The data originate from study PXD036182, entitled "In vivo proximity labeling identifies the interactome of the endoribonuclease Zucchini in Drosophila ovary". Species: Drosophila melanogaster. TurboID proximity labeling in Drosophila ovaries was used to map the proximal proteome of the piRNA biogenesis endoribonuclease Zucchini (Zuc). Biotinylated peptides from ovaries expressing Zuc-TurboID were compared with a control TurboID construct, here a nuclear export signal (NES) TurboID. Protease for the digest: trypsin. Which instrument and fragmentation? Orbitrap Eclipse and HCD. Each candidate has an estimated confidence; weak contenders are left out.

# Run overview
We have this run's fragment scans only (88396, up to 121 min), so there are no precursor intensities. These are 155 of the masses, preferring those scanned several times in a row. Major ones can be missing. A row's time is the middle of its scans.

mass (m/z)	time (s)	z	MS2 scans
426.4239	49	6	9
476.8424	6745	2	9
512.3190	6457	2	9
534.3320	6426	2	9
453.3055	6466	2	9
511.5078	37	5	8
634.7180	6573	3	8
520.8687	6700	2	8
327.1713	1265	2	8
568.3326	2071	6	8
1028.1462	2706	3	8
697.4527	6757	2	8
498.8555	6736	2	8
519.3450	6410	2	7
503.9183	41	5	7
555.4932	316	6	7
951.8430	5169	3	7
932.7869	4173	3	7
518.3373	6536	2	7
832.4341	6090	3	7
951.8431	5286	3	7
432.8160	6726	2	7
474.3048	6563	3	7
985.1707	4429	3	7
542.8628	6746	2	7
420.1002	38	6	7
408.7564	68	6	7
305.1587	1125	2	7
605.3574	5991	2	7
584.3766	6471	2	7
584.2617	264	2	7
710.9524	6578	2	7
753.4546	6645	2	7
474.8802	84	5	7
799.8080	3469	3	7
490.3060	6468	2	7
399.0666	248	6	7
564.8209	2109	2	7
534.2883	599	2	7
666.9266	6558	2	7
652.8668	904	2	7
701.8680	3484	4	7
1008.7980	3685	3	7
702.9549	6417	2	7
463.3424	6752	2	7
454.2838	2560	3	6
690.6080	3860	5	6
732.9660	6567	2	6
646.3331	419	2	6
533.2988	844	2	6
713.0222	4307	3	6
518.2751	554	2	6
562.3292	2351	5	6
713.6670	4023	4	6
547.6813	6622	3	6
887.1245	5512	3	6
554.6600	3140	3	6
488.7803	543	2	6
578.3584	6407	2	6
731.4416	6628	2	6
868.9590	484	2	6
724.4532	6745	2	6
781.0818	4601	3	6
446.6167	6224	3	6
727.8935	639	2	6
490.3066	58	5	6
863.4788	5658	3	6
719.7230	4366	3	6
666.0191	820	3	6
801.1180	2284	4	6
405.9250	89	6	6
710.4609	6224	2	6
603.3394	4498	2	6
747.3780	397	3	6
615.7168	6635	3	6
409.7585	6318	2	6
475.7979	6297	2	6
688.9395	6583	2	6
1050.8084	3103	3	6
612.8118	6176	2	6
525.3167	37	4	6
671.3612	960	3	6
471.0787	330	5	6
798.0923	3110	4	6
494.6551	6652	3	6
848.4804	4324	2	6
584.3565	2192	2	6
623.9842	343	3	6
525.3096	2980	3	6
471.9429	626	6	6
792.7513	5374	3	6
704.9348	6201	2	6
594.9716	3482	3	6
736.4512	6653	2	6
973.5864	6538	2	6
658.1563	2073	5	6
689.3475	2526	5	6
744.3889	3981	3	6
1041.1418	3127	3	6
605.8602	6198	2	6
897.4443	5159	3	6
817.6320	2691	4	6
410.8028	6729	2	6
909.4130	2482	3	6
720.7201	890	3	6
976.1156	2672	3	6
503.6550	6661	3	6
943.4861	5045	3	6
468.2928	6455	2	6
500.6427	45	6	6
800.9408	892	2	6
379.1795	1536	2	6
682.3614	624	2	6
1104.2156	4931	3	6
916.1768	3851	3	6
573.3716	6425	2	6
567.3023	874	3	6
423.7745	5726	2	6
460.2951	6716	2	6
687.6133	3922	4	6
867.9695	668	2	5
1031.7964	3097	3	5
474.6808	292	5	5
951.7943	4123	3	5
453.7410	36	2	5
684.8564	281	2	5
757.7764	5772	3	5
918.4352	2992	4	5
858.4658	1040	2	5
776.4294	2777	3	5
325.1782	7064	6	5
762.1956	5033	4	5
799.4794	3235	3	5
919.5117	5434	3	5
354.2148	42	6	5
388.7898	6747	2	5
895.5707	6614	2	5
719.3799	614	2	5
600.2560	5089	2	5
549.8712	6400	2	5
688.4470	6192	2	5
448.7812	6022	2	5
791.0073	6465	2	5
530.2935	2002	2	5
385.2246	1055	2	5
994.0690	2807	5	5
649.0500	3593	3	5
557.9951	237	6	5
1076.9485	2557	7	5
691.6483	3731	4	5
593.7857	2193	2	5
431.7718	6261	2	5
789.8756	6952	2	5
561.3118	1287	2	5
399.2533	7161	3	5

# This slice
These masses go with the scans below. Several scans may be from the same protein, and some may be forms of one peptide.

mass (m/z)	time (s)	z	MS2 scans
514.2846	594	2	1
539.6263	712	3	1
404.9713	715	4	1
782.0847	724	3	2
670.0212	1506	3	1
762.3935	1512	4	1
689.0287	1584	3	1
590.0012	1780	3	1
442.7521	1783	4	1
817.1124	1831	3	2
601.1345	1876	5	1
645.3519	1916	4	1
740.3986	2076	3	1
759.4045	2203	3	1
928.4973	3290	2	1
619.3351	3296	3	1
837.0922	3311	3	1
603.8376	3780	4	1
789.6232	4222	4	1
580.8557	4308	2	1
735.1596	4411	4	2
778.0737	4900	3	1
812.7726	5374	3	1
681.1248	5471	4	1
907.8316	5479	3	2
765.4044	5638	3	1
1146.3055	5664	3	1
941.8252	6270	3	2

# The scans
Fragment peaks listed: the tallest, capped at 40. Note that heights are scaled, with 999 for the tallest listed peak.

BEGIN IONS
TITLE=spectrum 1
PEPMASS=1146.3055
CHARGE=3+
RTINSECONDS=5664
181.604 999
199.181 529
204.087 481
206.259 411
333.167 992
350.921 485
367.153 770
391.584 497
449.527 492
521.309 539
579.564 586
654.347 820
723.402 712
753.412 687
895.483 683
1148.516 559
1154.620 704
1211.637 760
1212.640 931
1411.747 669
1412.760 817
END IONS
Top hit: LLQPSQDLLVLQKYDVAVSIGGNFLTTFLNK at M+2 (prob. 60%)
From: Nipped-B protein (Nipped-B, Q7PLI2), if the peptide is right
Labelled peaks: 1212.64: y11 13C; 654.35: y12-17^2; 1412.76: y13 13C; 1211.64: y11; 723.40: y6; 1154.62: y10; 895.48: b8; 1411.75: y13; 521.31: y4; 199.18: a2

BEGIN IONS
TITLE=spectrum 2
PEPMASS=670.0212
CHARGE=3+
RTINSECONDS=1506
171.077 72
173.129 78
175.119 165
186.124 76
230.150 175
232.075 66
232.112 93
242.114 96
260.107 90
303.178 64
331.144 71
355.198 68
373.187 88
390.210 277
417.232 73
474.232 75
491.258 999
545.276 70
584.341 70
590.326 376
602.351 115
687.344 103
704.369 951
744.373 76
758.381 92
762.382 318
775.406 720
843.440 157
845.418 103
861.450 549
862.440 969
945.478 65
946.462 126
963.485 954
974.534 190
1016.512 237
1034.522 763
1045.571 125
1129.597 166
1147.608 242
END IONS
Top hit: TKSITAC(cam)VLATSANVTSQR (prob. 99%)
From: Uncharacterized protein, isoform C (anon-WO0118547.268, A0A0S0WGR0)
Labelled peaks: 491.26: y4; 862.44: y8; 963.49: y9; 704.37: y6; 1034.52: y10; 775.41: y7; 861.45: b8; 590.33: y5; 762.38: b7; 390.21: y3; 1147.61: y11; 1016.51: y10-18; 974.53: b9; 230.15: b2; 1129.60: b11-17; 175.12: y1; 843.44: b8-18; 946.46: y9-17; 1045.57: b10; 602.35: b6; 845.42: y8-17; 687.34: y6-17; 232.11: internal C(cam)V-28; 758.38: y7-17; 260.11: internal C(cam)V; 373.19: y3-17; 744.37: b7-18; 474.23: y4-17; 331.14: internal AC(cam)V; 584.34: b6-18; 232.08: internal AC(cam); 945.48: y9-18; 303.18: y2

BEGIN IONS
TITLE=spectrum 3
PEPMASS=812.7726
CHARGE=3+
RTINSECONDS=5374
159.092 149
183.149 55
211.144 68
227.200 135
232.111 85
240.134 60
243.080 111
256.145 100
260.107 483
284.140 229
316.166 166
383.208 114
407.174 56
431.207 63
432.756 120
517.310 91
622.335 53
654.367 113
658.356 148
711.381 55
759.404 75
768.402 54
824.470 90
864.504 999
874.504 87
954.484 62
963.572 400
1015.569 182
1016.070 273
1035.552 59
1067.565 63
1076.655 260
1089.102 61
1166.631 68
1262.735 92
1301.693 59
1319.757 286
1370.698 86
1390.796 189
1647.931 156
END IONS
Top hit: VC(cam)FPWVGSLAGWIVPIHTLQR (prob. 99%)
From: Transferrin 2 (Tsf2, Q9VTZ5)
Labelled peaks: 864.50: y7; 260.11: b2; 963.57: y8; 1319.76: y11; 1016.07: y18^2 13C; 1076.66: y9; 284.14: internal PW; 1390.80: y12; 1015.57: y18^2; 1647.93: y15; 159.09: W immonium; 432.76: y7^2; 383.21: internal PWV; 654.37: y5; 256.15: internal PW-28; 1262.74: y10; 517.31: y4; 824.47: y15^2; 232.11: a2; 211.14: internal PI; 431.21: internal FPW; 1067.57: b19^2; 1089.10: y19^2; 407.17: b3; 183.15: internal PI-28

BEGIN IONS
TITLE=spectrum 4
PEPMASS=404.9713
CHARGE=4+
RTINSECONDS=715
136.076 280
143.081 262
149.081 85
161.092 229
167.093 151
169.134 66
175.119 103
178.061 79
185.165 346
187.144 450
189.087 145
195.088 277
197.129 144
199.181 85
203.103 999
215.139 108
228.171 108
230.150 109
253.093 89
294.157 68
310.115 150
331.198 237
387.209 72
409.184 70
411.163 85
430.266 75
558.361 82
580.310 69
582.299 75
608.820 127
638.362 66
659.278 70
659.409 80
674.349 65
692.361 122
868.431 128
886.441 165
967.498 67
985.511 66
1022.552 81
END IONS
Top hit: STLVGHDTFTKVKPS (prob. 99%)
From: Streptavidin (P22629, Streptomyces avidinii), a common contaminant
Labelled peaks: 203.10: y2; 331.20: y3; 161.09: a2; 310.12: internal GHD; 189.09: b2; 608.82: y11^2; 411.16: internal GHDT; 558.36: y5; 1022.55: y9; 659.41: y6; 430.27: y4; 387.21: y10^3; 409.18: internal VGHD; 580.31: y10^2; 294.16: internal VGH

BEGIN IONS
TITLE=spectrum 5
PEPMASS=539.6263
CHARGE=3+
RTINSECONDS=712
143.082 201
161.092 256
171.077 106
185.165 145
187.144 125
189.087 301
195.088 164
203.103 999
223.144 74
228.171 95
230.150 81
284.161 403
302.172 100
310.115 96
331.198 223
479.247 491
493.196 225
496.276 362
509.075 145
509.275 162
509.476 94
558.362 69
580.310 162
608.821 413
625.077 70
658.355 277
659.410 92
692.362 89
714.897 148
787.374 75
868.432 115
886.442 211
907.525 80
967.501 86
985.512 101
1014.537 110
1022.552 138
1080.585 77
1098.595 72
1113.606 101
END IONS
The same neutral mass as scan 4, in a different charge state and at about the same time. Recurring here: that scan's b2, y2, y3, y5, y6, y9, y10^2 and y11^2.
Top hit: STLVGHDTFTKVKPS (prob. 99%)
From: Streptavidin (P22629, Streptomyces avidinii), a common contaminant
Labelled peaks: 203.10: y2; 608.82: y11^2; 284.16: b3-18; 189.09: b2; 658.36: y12^2; 161.09: a2; 331.20: y3; 195.09: internal GH; 580.31: y10^2; 714.90: y13^2; 1022.55: y9; 171.08: b2-18; 302.17: b3; 310.12: internal GHD; 228.17: internal KV; 659.41: y6; 230.15: internal TK; 907.53: y8; 558.36: y5

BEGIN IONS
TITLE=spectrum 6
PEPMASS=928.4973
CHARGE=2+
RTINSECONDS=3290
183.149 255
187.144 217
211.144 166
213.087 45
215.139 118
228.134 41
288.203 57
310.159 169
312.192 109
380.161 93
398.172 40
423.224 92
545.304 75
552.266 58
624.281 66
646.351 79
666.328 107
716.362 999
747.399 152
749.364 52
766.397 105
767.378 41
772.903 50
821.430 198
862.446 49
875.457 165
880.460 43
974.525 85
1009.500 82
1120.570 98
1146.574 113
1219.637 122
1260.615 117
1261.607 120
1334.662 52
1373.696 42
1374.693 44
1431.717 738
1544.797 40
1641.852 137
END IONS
Top hit: TLPLPDVK(bio)TIEFEK (prob. 90%)
From: Eukaryotic initiation factor 4B (eIF4B, Q7PLL3)
Labelled peaks: 716.36: y10^2; 1431.72: y10; 183.15: internal LP-28; 187.14: a2; 821.43: y12^2; 211.14: internal LP; 1641.85: y12; 1219.64: y8; 215.14: b2; 312.19: b3; 666.33: internal PDVK(bio); 766.40: y6; 1120.57: y7; 423.22: y3; 552.27: y4; 1334.66: y9; 749.36: y6-17; 772.90: y11^2; 213.09: internal PD; 880.46: internal PDVK(bio)TI; 767.38: internal PDVK(bio)T; 1544.80: y11

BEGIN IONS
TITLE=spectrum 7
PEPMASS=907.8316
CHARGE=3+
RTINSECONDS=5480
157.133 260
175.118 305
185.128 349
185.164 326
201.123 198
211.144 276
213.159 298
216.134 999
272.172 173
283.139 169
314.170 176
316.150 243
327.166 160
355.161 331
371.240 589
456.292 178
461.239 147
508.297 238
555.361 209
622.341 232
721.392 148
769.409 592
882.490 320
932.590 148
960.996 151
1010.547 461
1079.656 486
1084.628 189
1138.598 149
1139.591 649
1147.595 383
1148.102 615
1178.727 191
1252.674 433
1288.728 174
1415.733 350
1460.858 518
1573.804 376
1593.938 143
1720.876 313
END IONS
Top hit: VLSKPLYSLFGTYLEQLFNHPVR (prob. 99%)
From: Uncharacterized protein, isoform C (anon-WO0118547.268, A0A0S0WGR0)
Labelled peaks: 216.13: internal SK; 1139.59: y9; 1148.10: y19^2 13C; 769.41: y6; 371.24: y3; 1010.55: y8; 1252.67: y10; 1147.60: y19^2; 1573.80: y13; 1415.73: y11; 185.16: a2; 882.49: y7; 1720.88: y14; 175.12: y1; 213.16: b2; 211.14: internal PL; 508.30: y4; 622.34: y5; 201.12: internal LS; 1288.73: b12-18; 961.00: y16^2; 1138.60: y19-18^2; 721.39: internal PLYSLF; 461.24: internal PLYS

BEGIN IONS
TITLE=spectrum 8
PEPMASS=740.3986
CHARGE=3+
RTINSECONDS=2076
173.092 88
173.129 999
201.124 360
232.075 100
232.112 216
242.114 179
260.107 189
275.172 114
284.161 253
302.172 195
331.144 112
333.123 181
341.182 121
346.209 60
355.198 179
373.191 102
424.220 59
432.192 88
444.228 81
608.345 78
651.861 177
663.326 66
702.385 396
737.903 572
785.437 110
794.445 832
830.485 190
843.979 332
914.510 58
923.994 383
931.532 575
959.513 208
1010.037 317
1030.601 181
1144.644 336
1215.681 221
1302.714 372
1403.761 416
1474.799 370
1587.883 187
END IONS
Top hit: SITAC(cam)VLATSANVTSQRLAGAK (prob. 99%)
From: Uncharacterized protein, isoform C (anon-WO0118547.268, A0A0S0WGR0)
Labelled peaks: 173.13: a2; 794.45: y16^2; 931.53: y9; 737.90: y15^2; 1403.76: y14; 702.39: y14^2; 923.99: y18^2; 1302.71: y13; 1474.80: y15; 201.12: b2; 1144.64: y11; 843.98: y17^2; 1010.04: y20^2; 284.16: b3-18; 1215.68: y12; 232.11: internal C(cam)V-28; 959.51: y19^2; 302.17: b3; 830.49: y8; 260.11: internal C(cam)V; 1587.88: y16; 333.12: internal TAC(cam); 1030.60: y10; 355.20: b4-18; 651.86: y13^2; 275.17: y3; 331.14: internal AC(cam)V; 785.44: y16-18^2; 373.19: internal C(cam)VL; 232.08: internal AC(cam); 432.19: internal TAC(cam)V; 173.09: internal TA; 444.23: internal AC(cam)VL; 608.35: y12^2; 346.21: y4; 914.51: y9-17

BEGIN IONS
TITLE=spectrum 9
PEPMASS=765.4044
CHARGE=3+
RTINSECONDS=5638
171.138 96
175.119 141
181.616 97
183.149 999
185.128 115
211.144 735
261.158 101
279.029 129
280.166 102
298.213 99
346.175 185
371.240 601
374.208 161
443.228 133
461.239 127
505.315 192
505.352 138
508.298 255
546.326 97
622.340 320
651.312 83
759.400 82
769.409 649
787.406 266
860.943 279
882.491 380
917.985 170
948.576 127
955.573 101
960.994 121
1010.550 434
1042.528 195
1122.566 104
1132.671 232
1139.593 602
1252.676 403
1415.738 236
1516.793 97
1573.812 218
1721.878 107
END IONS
Relative to scan 7, the neutral mass is about 427.28 Da lighter. Shared peaks include scan 7's y6, y7, y8, y9, y10, y11, y13 and y16^2.
Top hit: PLYSLFGTYLEQLFNHPVR (prob. 99%)
From: Uncharacterized protein, isoform C (anon-WO0118547.268, A0A0S0WGR0)
Labelled peaks: 183.15: a2; 211.14: b2; 769.41: y6; 1139.59: y9; 371.24: y3; 1010.55: y8; 1252.68: y10; 882.49: y7; 622.34: y5; 860.94: y14^2; 787.41: y13^2; 508.30: y4; 1415.74: y11; 1573.81: y13; 1042.53: b9; 374.21: b3; 175.12: y1; 443.23: b4-18; 461.24: b4; 960.99: y16^2; 1122.57: y9-17; 261.16: internal LF; 1516.79: y12; 759.40: precursor-18^3

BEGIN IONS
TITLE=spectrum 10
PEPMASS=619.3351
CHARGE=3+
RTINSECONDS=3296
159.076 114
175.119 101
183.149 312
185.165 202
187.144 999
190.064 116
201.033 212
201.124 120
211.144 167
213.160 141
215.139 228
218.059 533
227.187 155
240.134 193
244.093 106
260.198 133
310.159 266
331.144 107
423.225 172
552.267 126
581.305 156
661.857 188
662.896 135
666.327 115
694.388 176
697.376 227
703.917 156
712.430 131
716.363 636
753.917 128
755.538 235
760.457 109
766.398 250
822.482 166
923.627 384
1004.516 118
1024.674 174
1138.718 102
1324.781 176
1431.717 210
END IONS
Top hit: TLPLPDVK(bio)TIEFEK (prob. 35%)
From: Eukaryotic initiation factor 4B (eIF4B, Q7PLL3), if the peptide is right
Labelled peaks: 187.14: a2; 716.36: y10^2; 766.40: y6; 215.14: b2; 1431.72: y10; 423.23: y3; 552.27: y4; 666.33: internal PDVK(bio)

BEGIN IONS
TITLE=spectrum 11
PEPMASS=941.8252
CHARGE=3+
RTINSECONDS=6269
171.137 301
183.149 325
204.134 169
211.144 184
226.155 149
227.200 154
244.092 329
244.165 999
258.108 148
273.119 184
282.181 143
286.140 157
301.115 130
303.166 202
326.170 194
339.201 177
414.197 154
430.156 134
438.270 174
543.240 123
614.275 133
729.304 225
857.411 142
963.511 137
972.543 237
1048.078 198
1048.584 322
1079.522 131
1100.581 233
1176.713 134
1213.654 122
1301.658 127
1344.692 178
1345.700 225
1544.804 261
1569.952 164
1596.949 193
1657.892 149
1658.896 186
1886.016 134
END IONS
Top hit: LGDQEADPIAGVISIMLHTYINEVPK (prob. 90%)
From: Centromere/kinetochore protein zw10 (Zw10, Q9W4X9)
Labelled peaks: 244.17: y2; 1048.58: y19^2 13C; 1544.80: y13; 1100.58: y9; 1345.70: y11 13C; 729.30: b7; 1048.08: y19^2; 326.17: internal DPI; 1658.90: y14 13C; 1344.69: y11; 339.20: internal PIAG; 438.27: internal PIAGV; 286.14: b3; 414.20: b4; 226.16: y2-18; 1657.89: y14; 282.18: internal PIA; 963.51: y8; 430.16: internal GDQE; 614.28: b6; 301.12: internal GDQ; 543.24: b5; 1213.65: y10

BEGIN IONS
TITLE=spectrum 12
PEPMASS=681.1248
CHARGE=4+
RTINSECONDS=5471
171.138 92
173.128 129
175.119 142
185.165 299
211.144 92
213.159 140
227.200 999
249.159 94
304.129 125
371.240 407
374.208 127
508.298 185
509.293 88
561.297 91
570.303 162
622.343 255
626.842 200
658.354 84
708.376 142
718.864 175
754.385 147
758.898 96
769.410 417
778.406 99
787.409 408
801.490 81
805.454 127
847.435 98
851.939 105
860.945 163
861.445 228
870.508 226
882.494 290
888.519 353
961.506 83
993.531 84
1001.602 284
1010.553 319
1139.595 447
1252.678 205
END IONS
The same neutral mass as scan 7, at another charge and at about the same time. Shared peaks include scan 7's y3, y4, y5, y6, y7, y8, y9 and y10.
Top hit: VLSKPLYSLFGTYLEQLFNHPVR (prob. 99%)
From: Uncharacterized protein, isoform C (anon-WO0118547.268, A0A0S0WGR0)
Labelled peaks: 1139.60: y9; 769.41: y6; 787.41: y13^2; 371.24: y3; 888.52: b8; 1010.55: y8; 185.17: a2; 882.49: y7; 1001.60: b9; 622.34: y5; 861.45: y14^2 13C; 870.51: b8-18; 1252.68: y10; 626.84: y10^2; 508.30: y4; 860.95: y14^2; 570.30: y9^2; 708.38: y11^2; 175.12: y1; 213.16: b2; 374.21: internal PLY; 851.94: y14-18^2; 778.41: y13-18^2; 758.90: y12^2; 211.14: internal PL; 561.30: y9-18^2; 993.53: y8-17; 801.49: b7

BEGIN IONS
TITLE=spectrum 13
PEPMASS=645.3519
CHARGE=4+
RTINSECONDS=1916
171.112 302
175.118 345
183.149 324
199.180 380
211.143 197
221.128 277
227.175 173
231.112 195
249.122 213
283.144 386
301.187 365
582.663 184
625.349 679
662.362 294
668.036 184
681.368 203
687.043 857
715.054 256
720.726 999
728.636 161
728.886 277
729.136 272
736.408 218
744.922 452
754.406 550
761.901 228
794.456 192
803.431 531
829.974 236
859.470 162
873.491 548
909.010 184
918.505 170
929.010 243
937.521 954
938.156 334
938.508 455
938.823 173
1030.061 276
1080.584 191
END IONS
Top hit: AVFTTGQGASAVGLTAYVRRNPVSR (prob. 99%)
From: DNA replication licensing factor Mcm2 (Mcm2, P49735)
Labelled peaks: 720.73: y21^3; 937.52: y18^2; 687.04: y20^3; 625.35: y18^3; 754.41: y22^3; 873.49: y16^2; 803.43: y23^3; 744.92: y13^2; 175.12: y1; 171.11: b2; 221.13: y4-17^2; 1030.06: y20^2; 929.01: y18-17^2; 829.97: y15^2; 736.41: y13-17^2; 249.12: internal FT; 231.11: internal FT-18; 794.46: y14^2; 1080.58: y21^2; 668.04: y19^3; 909.01: y17^2; 582.66: y16^3

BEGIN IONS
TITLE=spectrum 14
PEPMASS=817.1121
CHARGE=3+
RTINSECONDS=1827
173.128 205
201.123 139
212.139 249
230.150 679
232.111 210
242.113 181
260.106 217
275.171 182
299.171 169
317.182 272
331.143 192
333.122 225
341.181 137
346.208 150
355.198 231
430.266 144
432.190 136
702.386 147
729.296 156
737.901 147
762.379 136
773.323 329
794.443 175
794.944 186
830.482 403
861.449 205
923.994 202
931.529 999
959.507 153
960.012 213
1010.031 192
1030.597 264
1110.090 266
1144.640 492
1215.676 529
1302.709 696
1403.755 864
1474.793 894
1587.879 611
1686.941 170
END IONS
Top hit: TKSITAC(cam)VLATSANVTSQRLAGAK at M+1 (prob. 99%)
From: Uncharacterized protein, isoform C (anon-WO0118547.268, A0A0S0WGR0)
Labelled peaks: 931.53: y9; 1474.79: y15; 1403.76: y14; 1302.71: y13; 230.15: b2; 1587.88: y16; 1215.68: y12; 1144.64: y11; 830.48: y8; 317.18: b3; 1110.09: y22^2; 1030.60: y10; 212.14: b2-18; 333.12: internal TAC(cam); 260.11: internal C(cam)V; 960.01: y19^2 13C; 232.11: internal C(cam)V-28; 861.45: b8; 923.99: y18^2; 1010.03: y20^2; 331.14: internal AC(cam)V; 794.94: y16^2 13C; 275.17: y3; 794.44: y16^2; 1686.94: y17; 299.17: b3-18; 959.51: y19^2; 346.21: y4; 702.39: y14^2; 737.90: y15^2; 430.27: b4; 201.12: y2-17; 762.38: b7; 432.19: internal TAC(cam)V

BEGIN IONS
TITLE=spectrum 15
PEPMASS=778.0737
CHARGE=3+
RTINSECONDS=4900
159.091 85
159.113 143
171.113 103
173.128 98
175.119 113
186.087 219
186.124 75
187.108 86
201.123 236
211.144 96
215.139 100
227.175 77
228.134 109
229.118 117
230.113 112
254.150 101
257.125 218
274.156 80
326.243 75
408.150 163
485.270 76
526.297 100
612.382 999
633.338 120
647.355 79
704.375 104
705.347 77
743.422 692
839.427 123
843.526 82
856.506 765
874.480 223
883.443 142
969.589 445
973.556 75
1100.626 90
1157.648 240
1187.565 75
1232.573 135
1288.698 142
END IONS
Top hit: GQAVGLSMAGTAMGMLIMPQLVR (prob. 99%)
From: Uncharacterized protein, isoform A (Dmel\CG8034, Q9VWJ1)
Labelled peaks: 612.38: y5; 856.51: y7; 743.42: y6; 969.59: y8; 1157.65: y10; 201.12: internal LS; 186.09: b2; 257.13: b3; 1288.70: y11; 1232.57: b14; 175.12: y1; 230.11: internal AGT; 228.13: internal AVG; 171.11: internal AV; 526.30: b6; 173.13: internal LS-28; 1100.63: y9; 227.18: internal LI

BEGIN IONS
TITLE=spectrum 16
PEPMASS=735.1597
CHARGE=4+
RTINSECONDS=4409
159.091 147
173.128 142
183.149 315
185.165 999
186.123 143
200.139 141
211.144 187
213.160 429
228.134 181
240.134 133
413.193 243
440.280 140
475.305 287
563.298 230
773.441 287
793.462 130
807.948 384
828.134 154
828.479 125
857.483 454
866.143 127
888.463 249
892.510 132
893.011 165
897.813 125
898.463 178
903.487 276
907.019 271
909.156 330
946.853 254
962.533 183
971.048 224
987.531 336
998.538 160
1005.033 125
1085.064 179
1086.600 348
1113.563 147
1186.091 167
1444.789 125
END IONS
Top hit: VLEDGKQQVQVVGLTEKVVDGVEEVLK (prob. 99%)
From: Kinesin-like protein Klp10A (Klp10A, Q960Z0)
Labelled peaks: 185.17: a2; 857.48: y16^2; 213.16: b2; 807.95: y15^2; 1086.60: y10; 987.53: y9; 909.16: y25^3; 773.44: y7; 907.02: y17^2; 946.85: y26^3; 888.46: y8; 563.30: b10^2; 971.05: y18^2; 962.53: y18-17^2; 228.13: internal QV; 898.46: b8; 186.12: internal GK; 200.14: internal QV-28; 866.14: y24^3; 1444.79: y13

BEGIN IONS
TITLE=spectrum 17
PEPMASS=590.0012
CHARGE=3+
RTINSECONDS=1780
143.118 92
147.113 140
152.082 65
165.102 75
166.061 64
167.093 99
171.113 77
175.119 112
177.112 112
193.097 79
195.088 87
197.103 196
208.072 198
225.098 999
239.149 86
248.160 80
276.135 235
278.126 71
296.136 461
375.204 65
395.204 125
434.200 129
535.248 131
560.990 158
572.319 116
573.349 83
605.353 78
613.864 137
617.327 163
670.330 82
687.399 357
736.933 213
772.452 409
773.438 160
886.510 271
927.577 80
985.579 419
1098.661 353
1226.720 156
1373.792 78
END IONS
Top hit: SHAVFQIVLRPQGSTK (prob. 99%)
From: Kinesin-like protein Klp10A (Klp10A, Q960Z0)
Labelled peaks: 225.10: b2; 296.14: b3; 985.58: y9; 772.45: y14^2; 687.40: y12^2; 1098.66: y10; 886.51: y8; 276.14: internal FQ; 736.93: y13^2; 197.10: a2; 617.33: y6; 560.99: y15^3; 1226.72: y11; 147.11: y1; 613.86: y11^2; 395.20: b4; 143.12: internal AV-28; 670.33: b6; 248.16: y2; 1373.79: y12; 605.35: y11-17^2; 171.11: internal AV; 278.13: b3-18; 375.20: internal VFQ

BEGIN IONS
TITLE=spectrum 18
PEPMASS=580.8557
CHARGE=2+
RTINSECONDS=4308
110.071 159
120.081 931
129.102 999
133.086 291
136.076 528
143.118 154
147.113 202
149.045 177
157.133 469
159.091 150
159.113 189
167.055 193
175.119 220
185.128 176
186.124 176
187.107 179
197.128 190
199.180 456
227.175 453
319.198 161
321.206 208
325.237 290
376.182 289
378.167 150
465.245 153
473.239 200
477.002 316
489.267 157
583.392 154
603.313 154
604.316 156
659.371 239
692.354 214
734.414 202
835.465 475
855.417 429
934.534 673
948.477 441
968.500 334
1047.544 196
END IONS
Top hit: ILVTELLFGR (prob. 90%)
From: 28S rRNA (cytosine-C(5))-methyltransferase (Nsun5, Q9VDZ4)
Labelled peaks: 120.08: F immonium; 934.53: y8; 835.47: y7; 199.18: a2; 227.18: b2; 175.12: y1; 734.41: y6

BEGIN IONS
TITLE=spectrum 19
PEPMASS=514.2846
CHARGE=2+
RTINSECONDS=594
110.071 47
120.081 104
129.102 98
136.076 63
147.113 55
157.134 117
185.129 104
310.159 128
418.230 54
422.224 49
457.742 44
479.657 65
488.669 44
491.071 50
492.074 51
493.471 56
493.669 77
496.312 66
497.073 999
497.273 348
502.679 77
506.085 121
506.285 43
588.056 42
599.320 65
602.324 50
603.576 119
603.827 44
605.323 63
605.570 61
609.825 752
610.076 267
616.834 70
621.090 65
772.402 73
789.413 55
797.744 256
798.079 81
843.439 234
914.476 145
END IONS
Top hit: LAAK(bio)EAAK (prob. 90%)
From: Uncharacterized protein, isoform C (anon-WO0118547.268, A0A0S0WGR0)
Labelled peaks: 843.44: y6; 914.48: y7; 157.13: a2; 185.13: b2; 129.10: y1-18; 772.40: y5; 147.11: y1; 418.23: y4; 422.22: y6^2; 457.74: y7^2

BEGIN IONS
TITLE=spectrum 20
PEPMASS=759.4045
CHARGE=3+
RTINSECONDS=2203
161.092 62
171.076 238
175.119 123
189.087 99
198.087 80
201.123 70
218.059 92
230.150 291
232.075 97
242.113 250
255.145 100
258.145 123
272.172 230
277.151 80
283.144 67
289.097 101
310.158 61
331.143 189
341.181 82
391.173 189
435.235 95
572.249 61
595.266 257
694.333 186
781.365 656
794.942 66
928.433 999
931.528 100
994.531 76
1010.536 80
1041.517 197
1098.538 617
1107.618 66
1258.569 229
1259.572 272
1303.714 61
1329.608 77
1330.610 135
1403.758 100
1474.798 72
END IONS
Top hit: (cam)-SITAC(cam)VLATSANVTSQRLAGAK (prob. 30%)
From: Uncharacterized protein, isoform C (anon-WO0118547.268, A0A0S0WGR0), if the peptide is right
Labelled peaks: 230.15: y5^2; 258.15: b2; 1403.76: y14; 931.53: y9; 341.18: b3-18; 1474.80: y15; 201.12: y2-17; 572.25: b5-18

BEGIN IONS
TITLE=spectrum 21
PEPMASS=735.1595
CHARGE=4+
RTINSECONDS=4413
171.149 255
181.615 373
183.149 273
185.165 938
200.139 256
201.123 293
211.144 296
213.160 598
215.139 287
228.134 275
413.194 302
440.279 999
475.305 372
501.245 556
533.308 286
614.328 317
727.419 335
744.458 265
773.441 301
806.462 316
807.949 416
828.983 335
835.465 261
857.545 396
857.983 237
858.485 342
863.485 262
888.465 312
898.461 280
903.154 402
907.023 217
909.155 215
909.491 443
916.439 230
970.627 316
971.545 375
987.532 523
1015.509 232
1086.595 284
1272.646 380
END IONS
Same precursor as scan 16 and at about the same time. The peaks in common include that scan's b8, y7, y8, y9, y10, y15^2, y17^2 and y25^3.
Top hit: VLEDGKQQVQVVGLTEKVVDGVEEVLK (prob. 90%)
From: Kinesin-like protein Klp10A (Klp10A, Q960Z0)
Labelled peaks: 185.17: a2; 213.16: b2; 987.53: y9; 909.49: y25^3 13C; 807.95: y15^2; 888.47: y8; 773.44: y7; 1086.60: y10; 898.46: b8; 907.02: y17^2; 909.16: y25^3

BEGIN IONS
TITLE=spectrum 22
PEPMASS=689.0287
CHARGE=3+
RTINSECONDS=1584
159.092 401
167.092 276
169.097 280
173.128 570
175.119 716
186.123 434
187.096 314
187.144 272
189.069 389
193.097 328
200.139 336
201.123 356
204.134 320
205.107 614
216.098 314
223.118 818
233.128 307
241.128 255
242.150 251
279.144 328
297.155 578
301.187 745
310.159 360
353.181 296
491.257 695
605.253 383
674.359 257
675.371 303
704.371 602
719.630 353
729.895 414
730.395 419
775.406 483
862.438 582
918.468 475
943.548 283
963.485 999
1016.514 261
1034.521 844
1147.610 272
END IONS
Top hit: (cam)-TKSITAC(cam)VLATSANVTSQR (prob. 20%) or TK(cam)SITAC(cam)VLATSANVTSQR (prob. 10%)
The doubt is over which residue is modified.
From: Uncharacterized protein, isoform C (anon-WO0118547.268, A0A0S0WGR0), if the peptide is right
Labelled peaks (first sequence): 963.49: y9; 1034.52: y10; 175.12: y1; 491.26: y4; 704.37: y6; 862.44: y8; 775.41: y7; 918.47: b8; 187.10: y3-17^2; 1147.61: y11; 1016.51: y10-18

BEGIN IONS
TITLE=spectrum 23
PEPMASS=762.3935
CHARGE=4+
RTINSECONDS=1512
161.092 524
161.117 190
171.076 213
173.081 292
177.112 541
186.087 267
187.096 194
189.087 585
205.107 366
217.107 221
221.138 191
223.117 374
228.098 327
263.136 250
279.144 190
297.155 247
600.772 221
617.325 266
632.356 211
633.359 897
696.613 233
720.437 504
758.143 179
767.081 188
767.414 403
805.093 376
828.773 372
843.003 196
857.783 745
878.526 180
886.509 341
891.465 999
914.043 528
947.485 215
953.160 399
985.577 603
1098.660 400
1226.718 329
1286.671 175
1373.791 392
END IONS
Top hit: TSGQTSANSNSSRSHAVFQIVLRPQGSTK at M+1 (prob. 90%)
From: Kinesin-like protein Klp10A (Klp10A, Q960Z0)
Labelled peaks: 891.47: y25^3; 857.78: y24^3; 985.58: y9; 189.09: b2; 161.09: a2; 767.41: y21^3 13C; 1098.66: y10; 953.16: y27^3; 1373.79: y12; 805.09: y22^3; 828.77: y23^3; 886.51: y8; 1226.72: y11; 228.10: b3-18; 186.09: internal GQ; 617.33: y6; 171.08: b2-18; 767.08: y21^3

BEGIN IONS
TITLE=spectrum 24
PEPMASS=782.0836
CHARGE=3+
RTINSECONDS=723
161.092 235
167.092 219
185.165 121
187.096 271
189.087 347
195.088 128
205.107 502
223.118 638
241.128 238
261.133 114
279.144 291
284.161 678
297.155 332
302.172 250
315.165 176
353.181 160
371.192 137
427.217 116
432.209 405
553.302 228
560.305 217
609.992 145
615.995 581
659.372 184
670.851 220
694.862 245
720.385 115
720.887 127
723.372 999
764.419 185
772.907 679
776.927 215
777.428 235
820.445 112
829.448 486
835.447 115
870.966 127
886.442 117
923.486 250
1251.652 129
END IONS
Top hit: STLVGHDTFTKVKPSAASIDAAK (prob. 60%)
From: Streptavidin (P22629, Streptomyces avidinii), a common contaminant, if the peptide is right
Labelled peaks: 284.16: b3-18; 189.09: b2; 302.17: b3; 161.09: a2; 870.97: b17^2; 835.45: b16^2

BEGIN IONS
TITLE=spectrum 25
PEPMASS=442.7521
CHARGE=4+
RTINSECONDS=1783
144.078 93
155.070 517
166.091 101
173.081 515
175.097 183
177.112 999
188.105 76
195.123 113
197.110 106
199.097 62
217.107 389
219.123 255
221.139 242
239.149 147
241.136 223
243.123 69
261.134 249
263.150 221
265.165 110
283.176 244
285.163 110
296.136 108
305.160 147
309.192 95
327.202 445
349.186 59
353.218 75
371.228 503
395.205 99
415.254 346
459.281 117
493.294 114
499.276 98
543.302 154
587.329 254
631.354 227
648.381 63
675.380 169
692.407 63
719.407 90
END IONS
Top hit: SHAVFQIVLRPQGSTK (prob. 60%)
From: Kinesin-like protein Klp10A (Klp10A, Q960Z0), if the peptide is right
Labelled peaks: 493.29: y9^2; 296.14: b3; 395.21: b4

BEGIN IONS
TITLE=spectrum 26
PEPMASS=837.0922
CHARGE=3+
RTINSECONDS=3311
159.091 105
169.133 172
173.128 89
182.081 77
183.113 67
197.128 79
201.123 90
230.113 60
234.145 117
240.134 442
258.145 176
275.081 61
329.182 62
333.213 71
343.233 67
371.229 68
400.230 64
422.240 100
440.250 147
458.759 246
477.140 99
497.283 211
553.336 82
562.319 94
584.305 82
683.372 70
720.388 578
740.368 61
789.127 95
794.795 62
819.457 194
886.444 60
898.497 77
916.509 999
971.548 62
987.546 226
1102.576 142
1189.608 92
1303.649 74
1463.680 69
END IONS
Top hit: GTVISLQSFLC(cam)NSDAPVGTTQVSK (prob. 99%)
From: Eukaryotic initiation factor 4B (eIF4B, Q7PLL3)
Labelled peaks: 916.51: y9; 720.39: y7; 240.13: b3-18; 458.76: y9^2; 987.55: y10; 819.46: y8; 258.15: b3; 169.13: internal PV-28; 440.25: b5-18; 1102.58: y11; 234.15: y2; 477.14: internal C(cam)NSD; 562.32: y5; 1189.61: y12; 201.12: internal TV; 173.13: internal TV-28; 553.34: b6-18; 584.31: internal PVGTTQ; 197.13: internal PV; 898.50: y9-18; 1303.65: y13; 333.21: y3; 1463.68: y14; 371.23: b4; 343.23: a4; 183.11: internal TV-18; 329.18: internal SLQ; 275.08: internal C(cam)N; 230.11: internal TQ

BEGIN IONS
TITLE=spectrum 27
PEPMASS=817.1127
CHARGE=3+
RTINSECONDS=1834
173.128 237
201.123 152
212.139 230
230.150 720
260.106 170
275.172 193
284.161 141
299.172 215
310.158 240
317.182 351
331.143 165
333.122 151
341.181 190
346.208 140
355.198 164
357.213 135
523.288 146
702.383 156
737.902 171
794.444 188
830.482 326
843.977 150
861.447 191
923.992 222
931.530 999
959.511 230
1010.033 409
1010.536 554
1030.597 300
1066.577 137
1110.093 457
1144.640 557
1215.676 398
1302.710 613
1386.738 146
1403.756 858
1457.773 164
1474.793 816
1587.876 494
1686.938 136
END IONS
Top hit: TKSITAC(cam)VLATSANVTSQRLAGAK at M+1 (prob. 99%)
From: Uncharacterized protein, isoform C (anon-WO0118547.268, A0A0S0WGR0)
Labelled peaks: 931.53: y9; 1403.76: y14; 1474.79: y15; 230.15: b2; 1302.71: y13; 1144.64: y11; 1010.54: y20^2 13C; 1587.88: y16; 1110.09: y22^2; 1010.03: y20^2; 1215.68: y12; 317.18: b3; 830.48: y8; 1030.60: y10; 212.14: b2-18; 959.51: y19^2; 923.99: y18^2; 299.17: b3-18; 275.17: y3; 861.45: b8; 794.44: y16^2; 737.90: y15^2; 260.11: internal C(cam)V; 331.14: internal AC(cam)V; 1457.77: y15-17; 702.38: y14^2; 201.12: y2-17; 333.12: internal TAC(cam); 843.98: y17^2; 1386.74: y14-17; 523.29: b10^2; 346.21: y4; 1066.58: y21^2; 1686.94: y17

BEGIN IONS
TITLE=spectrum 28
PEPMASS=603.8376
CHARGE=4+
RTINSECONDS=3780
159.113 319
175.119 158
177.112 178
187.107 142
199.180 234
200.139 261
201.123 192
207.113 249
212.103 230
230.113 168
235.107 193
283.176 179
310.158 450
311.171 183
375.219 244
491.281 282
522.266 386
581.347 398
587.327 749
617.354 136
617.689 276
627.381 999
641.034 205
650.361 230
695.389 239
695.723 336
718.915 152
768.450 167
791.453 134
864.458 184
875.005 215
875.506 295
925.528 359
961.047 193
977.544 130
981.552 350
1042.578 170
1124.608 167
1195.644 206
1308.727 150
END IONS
Top hit: AASVYATGGVVKLAFLDVKAFER (prob. 99%)
From: cAMP-dependent protein kinase type II regulatory subunit (Pka-R2, P81900)
Labelled peaks: 522.27: y4; 925.53: y17^2; 981.55: b20^2; 695.72: y19^3 13C; 159.11: internal SV-28; 875.51: y16^2 13C; 617.69: y17^3 13C; 200.14: internal KA; 207.11: internal YA-28; 375.22: y6^2; 695.39: y19^3; 212.10: b3-18; 650.36: y5; 875.01: y16^2; 1195.64: y10; 641.03: y18^3; 235.11: internal YA; 961.05: y18^2; 864.46: y7; 311.17: b4-18; 1042.58: y19^2; 230.11: b3; 768.45: y13^2; 1124.61: y9; 175.12: y1; 718.92: y12^2; 1308.73: y11; 187.11: internal SV; 617.35: y17^3; 977.54: y8

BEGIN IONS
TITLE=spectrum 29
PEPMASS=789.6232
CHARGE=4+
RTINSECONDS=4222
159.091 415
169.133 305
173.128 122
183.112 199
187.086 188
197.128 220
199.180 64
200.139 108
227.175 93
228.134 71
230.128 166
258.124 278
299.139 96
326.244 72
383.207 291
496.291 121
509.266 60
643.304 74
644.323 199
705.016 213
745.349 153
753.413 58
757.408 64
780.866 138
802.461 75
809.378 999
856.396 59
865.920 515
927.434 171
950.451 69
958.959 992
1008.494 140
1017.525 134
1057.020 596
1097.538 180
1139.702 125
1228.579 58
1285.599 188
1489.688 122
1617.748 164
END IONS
Top hit: none found

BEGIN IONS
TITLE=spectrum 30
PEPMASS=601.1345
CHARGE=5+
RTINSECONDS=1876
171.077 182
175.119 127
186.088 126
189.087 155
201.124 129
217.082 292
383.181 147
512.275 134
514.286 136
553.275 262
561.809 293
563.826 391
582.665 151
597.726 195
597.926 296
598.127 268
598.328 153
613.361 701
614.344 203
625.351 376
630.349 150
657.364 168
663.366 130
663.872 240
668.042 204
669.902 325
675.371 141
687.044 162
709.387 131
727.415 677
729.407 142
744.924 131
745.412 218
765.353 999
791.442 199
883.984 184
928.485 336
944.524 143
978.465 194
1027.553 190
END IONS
Relative to scan 13, this peptide measures about 423.26 Da heavier. Shared peaks include that scan's y1, y13^2, y16^3, y18^3, y19^3 and y20^3. Shifted by that mass, divided by the ion's charge: scan 13's y23^3 to 944.52 (y27^3 here).
Top hit: VAPRAVFTTGQGASAVGLTAYVRRNPVSR (prob. 65%)
From: DNA replication licensing factor Mcm2 (Mcm2, P49735), if the peptide is right
Labelled peaks: 625.35: y18^3; 597.93: precursor-17^5 13C; 598.13: precursor-17^5 13C2; 668.04: y19^3; 597.73: precursor-17^5; 883.98: b19-18^2; 687.04: y20^3; 598.33: precursor-17^5 13C3; 582.67: y16^3; 944.52: y27^3; 744.92: y13^2; 175.12: y1

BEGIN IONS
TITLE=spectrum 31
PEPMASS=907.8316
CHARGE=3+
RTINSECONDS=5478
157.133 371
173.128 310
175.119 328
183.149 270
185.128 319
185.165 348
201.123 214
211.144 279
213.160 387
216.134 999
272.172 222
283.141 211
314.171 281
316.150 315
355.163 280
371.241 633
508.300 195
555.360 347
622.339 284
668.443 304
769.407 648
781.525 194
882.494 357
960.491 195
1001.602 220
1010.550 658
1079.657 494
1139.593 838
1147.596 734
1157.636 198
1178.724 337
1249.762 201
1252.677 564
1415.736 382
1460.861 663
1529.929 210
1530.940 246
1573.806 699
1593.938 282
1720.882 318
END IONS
The same precursor as scan 7 and at about the same time. The peaks in common include scan 7's y7, y8, y9, y10, y11, y13, y14 and y19^2.
Top hit: VLSKPLYSLFGTYLEQLFNHPVR (prob. 99%)
From: Uncharacterized protein, isoform C (anon-WO0118547.268, A0A0S0WGR0)
Labelled peaks: 216.13: internal SK; 1139.59: y9; 1147.60: y19^2; 1573.81: y13; 1010.55: y8; 769.41: y6; 371.24: y3; 1252.68: y10; 213.16: b2; 1415.74: y11; 882.49: y7; 185.17: a2; 175.12: y1; 1720.88: y14; 173.13: internal LS-28; 622.34: y5; 211.14: internal PL; 183.15: internal PL-28; 1001.60: b9; 201.12: internal LS; 508.30: y4

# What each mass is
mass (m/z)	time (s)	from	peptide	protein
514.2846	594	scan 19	LAAK(bio)EAAK	Uncharacterized protein, isoform C (A0A0S0WGR0)
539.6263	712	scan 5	STLVGHDTFTKVKPS	Streptavidin (P22629) of Streptomyces avidinii, a contaminant
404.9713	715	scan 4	STLVGHDTFTKVKPS	Streptavidin (P22629) of Streptomyces avidinii, a contaminant
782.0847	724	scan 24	STLVGHDTFTKVKPSAASIDAAK (uncertain)	Streptavidin (P22629) of Streptomyces avidinii, a contaminant, if the peptide is right
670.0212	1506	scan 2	TKSITAC(cam)VLATSANVTSQR	Uncharacterized protein, isoform C (A0A0S0WGR0)
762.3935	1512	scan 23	TSGQTSANSNSSRSHAVFQIVLRPQGSTK at M+1	Klp10A
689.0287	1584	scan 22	(cam)-TKSITAC(cam)VLATSANVTSQR (only a guess)	Uncharacterized protein, isoform C (A0A0S0WGR0), if the peptide is right
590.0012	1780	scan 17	SHAVFQIVLRPQGSTK	Klp10A
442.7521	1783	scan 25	SHAVFQIVLRPQGSTK (uncertain)	Klp10A, if the peptide is right
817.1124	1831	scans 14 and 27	TKSITAC(cam)VLATSANVTSQRLAGAK at M+1	Uncharacterized protein, isoform C (A0A0S0WGR0)
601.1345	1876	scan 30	VAPRAVFTTGQGASAVGLTAYVRRNPVSR (uncertain)	Mcm2, if the peptide is right
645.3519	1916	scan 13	AVFTTGQGASAVGLTAYVRRNPVSR	Mcm2
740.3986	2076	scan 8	SITAC(cam)VLATSANVTSQRLAGAK	Uncharacterized protein, isoform C (A0A0S0WGR0)
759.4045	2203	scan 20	(cam)-SITAC(cam)VLATSANVTSQRLAGAK (only a guess)	Uncharacterized protein, isoform C (A0A0S0WGR0), if the peptide is right
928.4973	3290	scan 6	TLPLPDVK(bio)TIEFEK	eIF4B
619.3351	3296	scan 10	TLPLPDVK(bio)TIEFEK (only a guess)	eIF4B, if the peptide is right
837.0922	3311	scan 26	GTVISLQSFLC(cam)NSDAPVGTTQVSK	eIF4B
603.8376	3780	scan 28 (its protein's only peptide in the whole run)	AASVYATGGVVKLAFLDVKAFER	Pka-R2 (rests on one peptide)
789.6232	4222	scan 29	unlabelled	-
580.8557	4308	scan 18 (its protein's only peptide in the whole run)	ILVTELLFGR	Nsun5 (rests on one peptide)
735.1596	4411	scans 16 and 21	VLEDGKQQVQVVGLTEKVVDGVEEVLK	Klp10A
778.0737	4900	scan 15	GQAVGLSMAGTAMGMLIMPQLVR	Uncharacterized protein, isoform A (Q9VWJ1)
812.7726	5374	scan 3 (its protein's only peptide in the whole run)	VC(cam)FPWVGSLAGWIVPIHTLQR	Tsf2 (rests on one peptide)
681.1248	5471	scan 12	VLSKPLYSLFGTYLEQLFNHPVR	Uncharacterized protein, isoform C (A0A0S0WGR0)
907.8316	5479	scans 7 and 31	VLSKPLYSLFGTYLEQLFNHPVR	Uncharacterized protein, isoform C (A0A0S0WGR0)
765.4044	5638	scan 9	PLYSLFGTYLEQLFNHPVR	Uncharacterized protein, isoform C (A0A0S0WGR0)
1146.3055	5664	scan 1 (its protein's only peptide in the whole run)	LLQPSQDLLVLQKYDVAVSIGGNFLTTFLNK at M+2 (uncertain)	Nipped-B, if the peptide is right (rests on one peptide)
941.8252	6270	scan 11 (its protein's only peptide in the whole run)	LGDQEADPIAGVISIMLHTYINEVPK	Zw10 (rests on one peptide)

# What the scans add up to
- Scans 2, 7, 8, 9, 12, 14, 19, 27 and 31: 6 peptides of Uncharacterized protein, isoform C (anon-WO0118547.268, A0A0S0WGR0). These scans cover residues 66-112 and 248-255 of its 255 residues. Scans 20 and 22 may belong here too.
- Scans 6 and 26: 2 peptides of Eukaryotic initiation factor 4B (eIF4B, Q7PLL3). These scans cover residues 13-36 and 282-295 of its 459 residues. Scan 10 may belong here too.
- Scans 16, 17, 21 and 23: 3 peptides of Kinesin-like protein Klp10A (Klp10A, Q960Z0). These scans cover residues 441-467 and 477-505 of its 805 residues. Scan 25 may belong here too.